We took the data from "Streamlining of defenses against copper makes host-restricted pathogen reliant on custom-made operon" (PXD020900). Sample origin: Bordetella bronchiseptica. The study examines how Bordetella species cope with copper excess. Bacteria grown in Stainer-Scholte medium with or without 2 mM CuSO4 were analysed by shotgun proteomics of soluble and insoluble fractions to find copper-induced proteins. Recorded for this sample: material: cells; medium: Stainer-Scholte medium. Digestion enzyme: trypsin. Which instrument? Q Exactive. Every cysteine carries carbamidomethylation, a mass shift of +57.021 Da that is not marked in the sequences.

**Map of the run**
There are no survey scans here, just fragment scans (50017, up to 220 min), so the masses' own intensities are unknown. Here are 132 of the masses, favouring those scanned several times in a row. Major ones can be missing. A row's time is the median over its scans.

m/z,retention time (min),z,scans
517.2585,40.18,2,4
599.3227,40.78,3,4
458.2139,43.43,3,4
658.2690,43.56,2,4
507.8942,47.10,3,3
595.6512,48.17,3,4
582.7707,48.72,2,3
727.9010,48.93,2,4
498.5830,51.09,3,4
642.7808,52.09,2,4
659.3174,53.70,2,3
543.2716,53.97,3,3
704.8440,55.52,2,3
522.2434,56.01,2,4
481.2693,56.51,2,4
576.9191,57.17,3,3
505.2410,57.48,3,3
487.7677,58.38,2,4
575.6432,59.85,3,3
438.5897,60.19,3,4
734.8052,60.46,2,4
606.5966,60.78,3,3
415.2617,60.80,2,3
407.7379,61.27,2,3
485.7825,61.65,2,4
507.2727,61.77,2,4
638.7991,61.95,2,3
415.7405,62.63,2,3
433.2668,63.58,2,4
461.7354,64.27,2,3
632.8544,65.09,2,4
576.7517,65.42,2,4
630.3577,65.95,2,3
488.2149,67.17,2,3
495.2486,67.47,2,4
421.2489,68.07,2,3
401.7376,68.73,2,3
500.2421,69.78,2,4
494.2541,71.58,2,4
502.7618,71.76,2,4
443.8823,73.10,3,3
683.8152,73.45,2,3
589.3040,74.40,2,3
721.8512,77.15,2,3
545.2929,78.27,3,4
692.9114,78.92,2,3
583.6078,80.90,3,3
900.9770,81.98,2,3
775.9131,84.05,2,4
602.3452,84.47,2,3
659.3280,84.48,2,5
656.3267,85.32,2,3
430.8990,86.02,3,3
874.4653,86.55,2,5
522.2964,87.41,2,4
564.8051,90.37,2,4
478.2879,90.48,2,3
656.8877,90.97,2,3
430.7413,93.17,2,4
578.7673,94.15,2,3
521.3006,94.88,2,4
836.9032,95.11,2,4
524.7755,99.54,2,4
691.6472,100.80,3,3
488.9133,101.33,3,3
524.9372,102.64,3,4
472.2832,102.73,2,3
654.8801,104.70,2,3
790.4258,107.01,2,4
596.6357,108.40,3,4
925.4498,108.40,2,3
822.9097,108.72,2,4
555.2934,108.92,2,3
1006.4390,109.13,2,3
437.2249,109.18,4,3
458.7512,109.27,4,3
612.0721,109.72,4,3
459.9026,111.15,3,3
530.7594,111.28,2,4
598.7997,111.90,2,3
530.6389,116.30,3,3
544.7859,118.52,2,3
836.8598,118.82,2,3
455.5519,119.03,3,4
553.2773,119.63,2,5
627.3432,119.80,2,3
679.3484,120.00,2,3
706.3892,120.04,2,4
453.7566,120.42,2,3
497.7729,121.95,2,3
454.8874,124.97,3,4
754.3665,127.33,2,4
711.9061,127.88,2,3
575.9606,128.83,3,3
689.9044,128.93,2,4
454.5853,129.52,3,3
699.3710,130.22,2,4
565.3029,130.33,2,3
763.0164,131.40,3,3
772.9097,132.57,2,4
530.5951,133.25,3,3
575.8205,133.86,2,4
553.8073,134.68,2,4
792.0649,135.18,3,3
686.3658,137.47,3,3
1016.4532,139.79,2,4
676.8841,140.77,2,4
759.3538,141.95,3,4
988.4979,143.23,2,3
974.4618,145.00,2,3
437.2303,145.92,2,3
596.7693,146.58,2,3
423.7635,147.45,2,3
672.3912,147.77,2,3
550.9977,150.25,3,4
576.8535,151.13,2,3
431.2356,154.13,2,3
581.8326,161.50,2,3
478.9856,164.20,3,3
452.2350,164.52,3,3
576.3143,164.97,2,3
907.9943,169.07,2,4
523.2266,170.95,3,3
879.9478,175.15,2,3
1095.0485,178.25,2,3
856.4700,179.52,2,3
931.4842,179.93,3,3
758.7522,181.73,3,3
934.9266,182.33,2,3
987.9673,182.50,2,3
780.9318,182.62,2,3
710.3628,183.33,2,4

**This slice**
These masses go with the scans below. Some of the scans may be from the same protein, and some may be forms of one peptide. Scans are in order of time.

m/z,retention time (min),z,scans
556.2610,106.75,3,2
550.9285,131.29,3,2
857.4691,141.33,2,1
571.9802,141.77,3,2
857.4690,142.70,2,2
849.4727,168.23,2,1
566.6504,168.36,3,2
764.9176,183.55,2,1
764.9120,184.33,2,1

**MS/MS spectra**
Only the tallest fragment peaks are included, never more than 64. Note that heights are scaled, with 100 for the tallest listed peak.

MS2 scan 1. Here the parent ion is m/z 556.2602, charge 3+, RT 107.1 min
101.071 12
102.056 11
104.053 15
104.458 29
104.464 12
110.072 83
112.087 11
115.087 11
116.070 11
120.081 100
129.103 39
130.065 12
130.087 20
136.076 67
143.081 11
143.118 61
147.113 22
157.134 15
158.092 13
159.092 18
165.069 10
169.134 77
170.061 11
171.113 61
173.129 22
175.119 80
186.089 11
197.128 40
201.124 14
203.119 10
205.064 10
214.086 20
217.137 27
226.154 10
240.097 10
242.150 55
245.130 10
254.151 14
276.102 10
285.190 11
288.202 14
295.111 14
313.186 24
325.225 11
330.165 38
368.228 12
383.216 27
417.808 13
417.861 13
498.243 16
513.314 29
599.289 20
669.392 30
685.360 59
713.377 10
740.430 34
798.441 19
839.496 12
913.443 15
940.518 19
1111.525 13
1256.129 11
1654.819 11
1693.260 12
Peak assignments: y1 175.119, y3 383.216, y4 498.243, y5 599.289, y9 913.443, b2 245.130, y1-NH3 158.092, y11-NH3 1111.525, a2 217.137, internal-LTD 330.165, Q immonium 101.071, M immonium 104.053, H immonium 110.072, R-NH3 immonium 112.087, F immonium 120.081
Plausible peptides:
- LMFM[Oxidation]QSSGGLTDAHR: fairly confident
Source protein: Hydantoinase B/oxoprolinase (L490_2794, A0ABR4RJK1)

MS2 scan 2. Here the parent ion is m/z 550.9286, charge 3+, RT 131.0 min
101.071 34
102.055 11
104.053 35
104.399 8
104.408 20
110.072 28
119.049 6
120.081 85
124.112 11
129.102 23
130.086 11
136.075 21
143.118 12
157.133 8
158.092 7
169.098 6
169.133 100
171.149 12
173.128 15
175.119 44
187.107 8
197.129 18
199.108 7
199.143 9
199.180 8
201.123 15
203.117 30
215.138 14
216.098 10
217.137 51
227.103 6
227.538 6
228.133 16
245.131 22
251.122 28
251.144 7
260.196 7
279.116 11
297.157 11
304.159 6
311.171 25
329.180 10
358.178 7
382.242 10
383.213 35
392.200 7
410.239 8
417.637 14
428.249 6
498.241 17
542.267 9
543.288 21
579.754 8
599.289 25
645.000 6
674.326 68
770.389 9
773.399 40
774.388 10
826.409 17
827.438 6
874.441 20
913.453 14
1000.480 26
Relative to scan 1, the neutral mass is about 15.99 Da lighter. Shared peaks include scan 1's b2, y1, y3, y4, y5 and y9.
Peak assignments: y1 175.119, y3 383.213, y4 498.241, y5 599.289, y8 826.409, y9 913.453, y10 1000.480, b2 245.131, b3 392.200, y1-NH3 158.092, a2 217.137, internal-GGL 228.133, internal-GGLT 329.180, Q immonium 101.071, M immonium 104.053, H immonium 110.072, F immonium 120.081
Plausible peptides:
- LMFMQSSGGLTDAHR: confident
Source protein: Hydantoinase B/oxoprolinase (L490_2794, A0ABR4RJK1)

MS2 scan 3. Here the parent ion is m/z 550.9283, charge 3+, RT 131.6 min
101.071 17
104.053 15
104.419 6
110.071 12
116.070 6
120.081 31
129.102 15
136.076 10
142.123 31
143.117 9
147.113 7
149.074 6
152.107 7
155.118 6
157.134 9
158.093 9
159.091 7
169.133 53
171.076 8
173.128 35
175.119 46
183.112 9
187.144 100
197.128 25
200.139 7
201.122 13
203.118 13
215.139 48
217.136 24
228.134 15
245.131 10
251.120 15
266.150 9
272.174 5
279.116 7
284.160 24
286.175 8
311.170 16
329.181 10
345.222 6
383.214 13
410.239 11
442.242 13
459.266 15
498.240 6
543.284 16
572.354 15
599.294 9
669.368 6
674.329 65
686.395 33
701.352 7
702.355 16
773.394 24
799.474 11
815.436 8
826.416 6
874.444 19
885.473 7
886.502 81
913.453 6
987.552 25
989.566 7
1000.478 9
Same precursor as scan 2. Shared peaks include that scan's b2, y1, y3, y4, y5, y8, y9 and y10.
Peak assignments: y1 175.119, y3 383.214, y4 498.240, y5 599.294, y8 826.416, y9 913.453, y10 1000.478, b2 245.131, y1-NH3 158.093, a2 217.136, Q immonium 101.071, M immonium 104.053, H immonium 110.071, F immonium 120.081
Plausible peptides:
- LMFMQSSGGLTDAHR: confident
Source protein: Hydantoinase B/oxoprolinase (L490_2794, A0ABR4RJK1)

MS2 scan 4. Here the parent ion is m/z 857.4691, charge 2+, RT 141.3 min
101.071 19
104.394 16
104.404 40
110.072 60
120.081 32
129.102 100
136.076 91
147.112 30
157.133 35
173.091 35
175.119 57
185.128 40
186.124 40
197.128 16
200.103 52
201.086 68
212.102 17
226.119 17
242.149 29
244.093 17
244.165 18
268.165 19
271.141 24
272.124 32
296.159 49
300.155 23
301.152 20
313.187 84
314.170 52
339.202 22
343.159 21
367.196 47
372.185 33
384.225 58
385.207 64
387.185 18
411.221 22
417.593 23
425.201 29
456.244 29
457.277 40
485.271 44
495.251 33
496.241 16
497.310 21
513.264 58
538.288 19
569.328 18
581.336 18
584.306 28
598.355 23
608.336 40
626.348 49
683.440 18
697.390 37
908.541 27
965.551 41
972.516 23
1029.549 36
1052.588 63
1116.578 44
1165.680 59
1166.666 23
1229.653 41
Peak assignments: y1 175.119, y10 972.516, y11 1029.549, y12 1116.578, y13 1229.653, b2 186.124, b3 301.152, b4 372.185, b5 485.271, b6 598.355, b13^2 569.328, y11-CH4SO 965.551, y12-CH4SO 1052.588, b6-NH3 581.336, a5 457.277
Plausible peptides:
- GKDAILSGPAGGIVGM[Oxidation]VR: confident
Source protein: Hydantoinase B/oxoprolinase (L490_2794, A0ABR4RJK1)

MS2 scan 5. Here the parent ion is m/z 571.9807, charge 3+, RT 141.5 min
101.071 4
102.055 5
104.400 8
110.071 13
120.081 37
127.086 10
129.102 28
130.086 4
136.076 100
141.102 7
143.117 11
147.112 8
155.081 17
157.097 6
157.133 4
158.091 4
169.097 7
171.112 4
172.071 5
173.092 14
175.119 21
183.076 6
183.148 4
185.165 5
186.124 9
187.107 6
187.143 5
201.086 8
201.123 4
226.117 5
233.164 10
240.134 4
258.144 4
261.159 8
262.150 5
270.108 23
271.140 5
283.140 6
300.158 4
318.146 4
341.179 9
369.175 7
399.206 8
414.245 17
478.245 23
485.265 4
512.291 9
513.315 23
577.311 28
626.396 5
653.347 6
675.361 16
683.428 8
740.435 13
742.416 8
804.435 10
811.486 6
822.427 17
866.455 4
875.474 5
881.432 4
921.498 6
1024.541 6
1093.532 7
Same neutral mass as scan 4, at another charge and at about the same time. The peaks in common include that scan's b2, b5 and y1.
Peak assignments: y1 175.119, y4 478.245, y5 577.311, y8 804.435, y9 875.474, b2 186.124, b5 485.265, b8 742.416, b12 1024.541, y1-NH3 158.091, y4-CH4SO 414.245, y5-CH4SO 513.315, y6-CH4SO 626.396, b2-NH3 169.097, b3-H2O 283.140, b9-NH3 822.427, internal-GPA 226.117, internal-LSG-H2O 240.134, internal-LSG 258.144, internal-DAI 300.158
Plausible peptides:
- GKDAILSGPAGGIVGM[Oxidation]VR: confident
Source protein: Hydantoinase B/oxoprolinase (L490_2794, A0ABR4RJK1)

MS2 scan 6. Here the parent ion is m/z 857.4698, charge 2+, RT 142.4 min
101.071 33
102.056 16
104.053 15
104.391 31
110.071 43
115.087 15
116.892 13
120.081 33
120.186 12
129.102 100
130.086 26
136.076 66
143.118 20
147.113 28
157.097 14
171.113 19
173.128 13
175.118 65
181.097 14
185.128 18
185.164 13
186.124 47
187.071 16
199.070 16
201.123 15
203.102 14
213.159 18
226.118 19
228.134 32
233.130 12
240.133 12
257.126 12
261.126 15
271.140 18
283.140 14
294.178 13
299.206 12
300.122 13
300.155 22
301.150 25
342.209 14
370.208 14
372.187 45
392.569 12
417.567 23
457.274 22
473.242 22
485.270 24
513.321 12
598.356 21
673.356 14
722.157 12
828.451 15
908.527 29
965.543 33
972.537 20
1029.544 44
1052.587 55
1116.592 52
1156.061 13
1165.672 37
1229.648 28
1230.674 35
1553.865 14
The same precursor as scan 4. The peaks in common include that scan's b3, b4, b5, b6, y1, y10, y11 and y12.
Peak assignments: y1 175.118, y10 972.537, y11 1029.544, y12 1116.592, b2 186.124, b3 301.150, b4 372.187, b5 485.270, b6 598.356, y10-CH4SO 908.527, y12-CH4SO 1052.587, y13-CH4SO 1165.672, b3-H2O 283.140, a5 457.274, internal-GPA 226.118, internal-GGI 228.134, internal-DAI 300.155, M immonium 104.053
Plausible peptides:
- GKDAILSGPAGGIVGM[Oxidation]VR: fairly confident
Source protein: Hydantoinase B/oxoprolinase (L490_2794, A0ABR4RJK1)

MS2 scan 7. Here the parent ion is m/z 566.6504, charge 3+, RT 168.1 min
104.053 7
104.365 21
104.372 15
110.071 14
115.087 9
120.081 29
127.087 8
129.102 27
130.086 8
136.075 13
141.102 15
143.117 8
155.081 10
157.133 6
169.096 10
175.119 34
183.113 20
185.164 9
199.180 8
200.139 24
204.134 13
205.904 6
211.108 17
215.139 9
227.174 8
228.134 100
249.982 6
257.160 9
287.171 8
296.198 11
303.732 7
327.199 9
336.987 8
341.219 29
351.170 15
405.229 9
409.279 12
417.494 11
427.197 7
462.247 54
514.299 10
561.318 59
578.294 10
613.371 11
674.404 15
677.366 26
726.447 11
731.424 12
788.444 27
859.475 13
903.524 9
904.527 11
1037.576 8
Compared with scan 5, the neutral mass is about 15.99 Da lighter. Recurring here: scan 5's y1. Moved by the same mass: that scan's y4 to 462.247, y5 to 561.318, y8 to 788.444, y9 to 859.475.
Peak assignments: y1 175.119, y3 405.229, y4 462.247, y5 561.318, y6 674.404, y7 731.424, y8 788.444, y9 859.475, y2-NH3 257.160, b2-NH3 169.096, M immonium 104.053
Plausible peptides:
- GKDAILSGPAGGIVGMVR: fairly confident
Source protein: Hydantoinase B/oxoprolinase (L490_2794, A0ABR4RJK1)
Probable co-eluting peptide: LNLLVNIM[Oxidation]GK, 2+, precursor 565.83. Ions: y2 204.134, b2 228.134, b3 341.219, y3 351.170, y5 578.294, y6 677.366

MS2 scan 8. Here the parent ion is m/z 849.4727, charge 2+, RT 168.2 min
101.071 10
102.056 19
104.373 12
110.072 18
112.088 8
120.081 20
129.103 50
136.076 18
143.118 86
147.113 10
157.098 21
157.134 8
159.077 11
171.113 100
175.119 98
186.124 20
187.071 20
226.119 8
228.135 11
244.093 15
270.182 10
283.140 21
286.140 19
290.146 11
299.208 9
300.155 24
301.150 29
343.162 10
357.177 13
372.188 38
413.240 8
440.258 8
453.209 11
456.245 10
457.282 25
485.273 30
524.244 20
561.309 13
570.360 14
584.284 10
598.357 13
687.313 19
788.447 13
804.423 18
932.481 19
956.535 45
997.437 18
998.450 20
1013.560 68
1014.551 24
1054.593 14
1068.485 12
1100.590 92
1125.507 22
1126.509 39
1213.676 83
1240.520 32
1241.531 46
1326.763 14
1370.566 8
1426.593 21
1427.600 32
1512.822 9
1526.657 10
Relative to scan 5, this peptide measures about 15.99 Da lighter. Recurring here: that scan's b2, b5 and y1. Shifted by that mass: that scan's y8 to 788.447.
Peak assignments: y1 175.119, y8 788.447, y10 956.535, y11 1013.560, y12 1100.590, y13 1213.676, y14 1326.763, y16 1512.822, b2 186.124, b3 301.150, b4 372.188, b5 485.273, b6 598.357, b3-H2O 283.140, a6 570.360, internal-GPA 226.119, internal-GGI 228.135, internal-GIV 270.182, internal-DAI 300.155, internal-DAIL 413.240, R-NH3 immonium 112.088
Plausible peptides:
- GKDAILSGPAGGIVGMVR: confident
Source protein: Hydantoinase B/oxoprolinase (L490_2794, A0ABR4RJK1)

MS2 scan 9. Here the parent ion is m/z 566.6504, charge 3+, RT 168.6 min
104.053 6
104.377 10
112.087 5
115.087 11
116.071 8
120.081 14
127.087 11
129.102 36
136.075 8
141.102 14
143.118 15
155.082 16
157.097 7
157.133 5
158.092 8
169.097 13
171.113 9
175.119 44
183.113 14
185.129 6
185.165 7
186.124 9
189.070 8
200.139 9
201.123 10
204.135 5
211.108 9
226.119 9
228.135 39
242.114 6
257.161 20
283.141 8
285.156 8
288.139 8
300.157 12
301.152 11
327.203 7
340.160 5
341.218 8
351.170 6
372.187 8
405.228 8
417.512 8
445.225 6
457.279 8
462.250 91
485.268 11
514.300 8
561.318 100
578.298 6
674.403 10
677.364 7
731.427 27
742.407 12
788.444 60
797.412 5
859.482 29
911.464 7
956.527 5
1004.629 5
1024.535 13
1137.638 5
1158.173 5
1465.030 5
The same precursor as scan 7. Shared peaks include scan 7's y1, y3, y4, y5, y6, y7, y8 and y9.
Peak assignments: y1 175.119, y3 405.228, y4 462.250, y5 561.318, y6 674.403, y7 731.427, y8 788.444, y9 859.482, y10 956.527, b2 186.124, b3 301.152, b4 372.187, b5 485.268, b8 742.407, b12 1024.535, b13 1137.638, y1-NH3 158.092, y2-NH3 257.161, y4-NH3 445.225, b2-NH3 169.097, b3-H2O 283.141, a5 457.279, internal-GP-CO 127.087, internal-VG-CO 129.102, internal-GI-CO 143.118, internal-GP 155.082, internal-VG 157.097, internal-AI-CO 157.133, internal-GI 171.113, internal-LS-H2O 183.113, internal-AI 185.129, internal-GM 189.070, internal-LS 201.123, internal-GPA 226.119, internal-GGI 228.135, internal-SGP 242.114, internal-VGM 288.139, internal-DAI 300.157, internal-GGIV 327.203, M immonium 104.053, R-NH3 immonium 112.087
Plausible peptides:
- GKDAILSGPAGGIVGMVR: confident
Source protein: Hydantoinase B/oxoprolinase (L490_2794, A0ABR4RJK1)

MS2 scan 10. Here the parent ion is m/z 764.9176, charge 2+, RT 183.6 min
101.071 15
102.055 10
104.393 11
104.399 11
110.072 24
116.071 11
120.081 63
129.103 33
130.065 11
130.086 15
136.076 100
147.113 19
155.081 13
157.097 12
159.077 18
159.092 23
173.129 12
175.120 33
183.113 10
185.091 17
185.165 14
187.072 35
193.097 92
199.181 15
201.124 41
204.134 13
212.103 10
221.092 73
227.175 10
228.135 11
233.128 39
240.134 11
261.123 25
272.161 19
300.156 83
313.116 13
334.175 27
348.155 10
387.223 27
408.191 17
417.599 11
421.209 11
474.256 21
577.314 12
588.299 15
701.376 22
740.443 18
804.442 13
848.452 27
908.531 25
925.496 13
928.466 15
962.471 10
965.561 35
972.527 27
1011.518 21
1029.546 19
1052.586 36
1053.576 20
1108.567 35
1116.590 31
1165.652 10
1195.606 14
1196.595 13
Relative to scan 5, the neutral mass is about 185.10 Da lighter. Recurring here: that scan's y1, y5 and y8.
Peak assignments: y1 175.120, y5 577.314, y8 804.442, y10 972.527, y11 1029.546, y12 1116.590, b2 187.072, b3 300.156, y8-CH4SO 740.443, y10-CH4SO 908.531, y11-CH4SO 965.561, y12-CH4SO 1052.586, a2 159.077, a3 272.161
Plausible peptides:
- DAILSGPAGGIVGM[Oxidation]VR: fairly confident
Source protein: Hydantoinase B/oxoprolinase (L490_2794, A0ABR4RJK1)

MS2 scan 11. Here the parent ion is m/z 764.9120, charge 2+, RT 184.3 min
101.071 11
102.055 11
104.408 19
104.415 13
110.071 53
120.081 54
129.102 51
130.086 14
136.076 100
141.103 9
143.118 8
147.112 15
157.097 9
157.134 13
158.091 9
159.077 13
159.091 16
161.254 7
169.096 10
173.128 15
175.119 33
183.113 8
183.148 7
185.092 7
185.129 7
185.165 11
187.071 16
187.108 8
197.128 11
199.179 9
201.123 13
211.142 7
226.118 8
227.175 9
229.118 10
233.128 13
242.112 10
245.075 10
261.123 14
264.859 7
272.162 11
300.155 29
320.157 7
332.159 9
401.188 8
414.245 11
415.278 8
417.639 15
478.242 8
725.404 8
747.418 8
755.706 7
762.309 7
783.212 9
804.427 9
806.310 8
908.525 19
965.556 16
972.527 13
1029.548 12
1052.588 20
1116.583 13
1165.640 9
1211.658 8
Same precursor as scan 10. The peaks in common include that scan's b2, b3, y1, y10, y11 and y12.
Peak assignments: y1 175.119, y4 478.242, y7 747.418, y10 972.527, y11 1029.548, y12 1116.583, b2 187.071, b3 300.155, y1-NH3 158.091, y4-CH4SO 414.245, y10-CH4SO 908.525, y11-CH4SO 965.556, y12-CH4SO 1052.588, y13-H2O 1211.658, a2 159.077, a3 272.162
Plausible peptides:
- DAILSGPAGGIVGM[Oxidation]VR: confident
Source protein: Hydantoinase B/oxoprolinase (L490_2794, A0ABR4RJK1)

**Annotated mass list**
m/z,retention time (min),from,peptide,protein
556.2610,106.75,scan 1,LMFM[Oxidation]QSSGGLTDAHR,Hydantoinase B/oxoprolinase (A0ABR4RJK1)
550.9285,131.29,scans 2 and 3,LMFMQSSGGLTDAHR,Hydantoinase B/oxoprolinase (A0ABR4RJK1)
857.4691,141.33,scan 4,GKDAILSGPAGGIVGM[Oxidation]VR,Hydantoinase B/oxoprolinase (A0ABR4RJK1)
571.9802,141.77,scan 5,GKDAILSGPAGGIVGM[Oxidation]VR,Hydantoinase B/oxoprolinase (A0ABR4RJK1)
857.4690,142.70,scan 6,GKDAILSGPAGGIVGM[Oxidation]VR,Hydantoinase B/oxoprolinase (A0ABR4RJK1)
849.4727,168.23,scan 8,GKDAILSGPAGGIVGMVR,Hydantoinase B/oxoprolinase (A0ABR4RJK1)
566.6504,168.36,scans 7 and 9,GKDAILSGPAGGIVGMVR,Hydantoinase B/oxoprolinase (A0ABR4RJK1)
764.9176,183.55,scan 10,DAILSGPAGGIVGM[Oxidation]VR,Hydantoinase B/oxoprolinase (A0ABR4RJK1)
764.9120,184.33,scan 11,DAILSGPAGGIVGM[Oxidation]VR,Hydantoinase B/oxoprolinase (A0ABR4RJK1)

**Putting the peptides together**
- Scans 1, 2, 3, 4, 5, 6, 7, 8, 9, 10 and 11: 3 peptides of Hydantoinase B/oxoprolinase (L490_2794, A0ABR4RJK1). These scans cover residues 233-247 and 250-267 of its 1207 residues.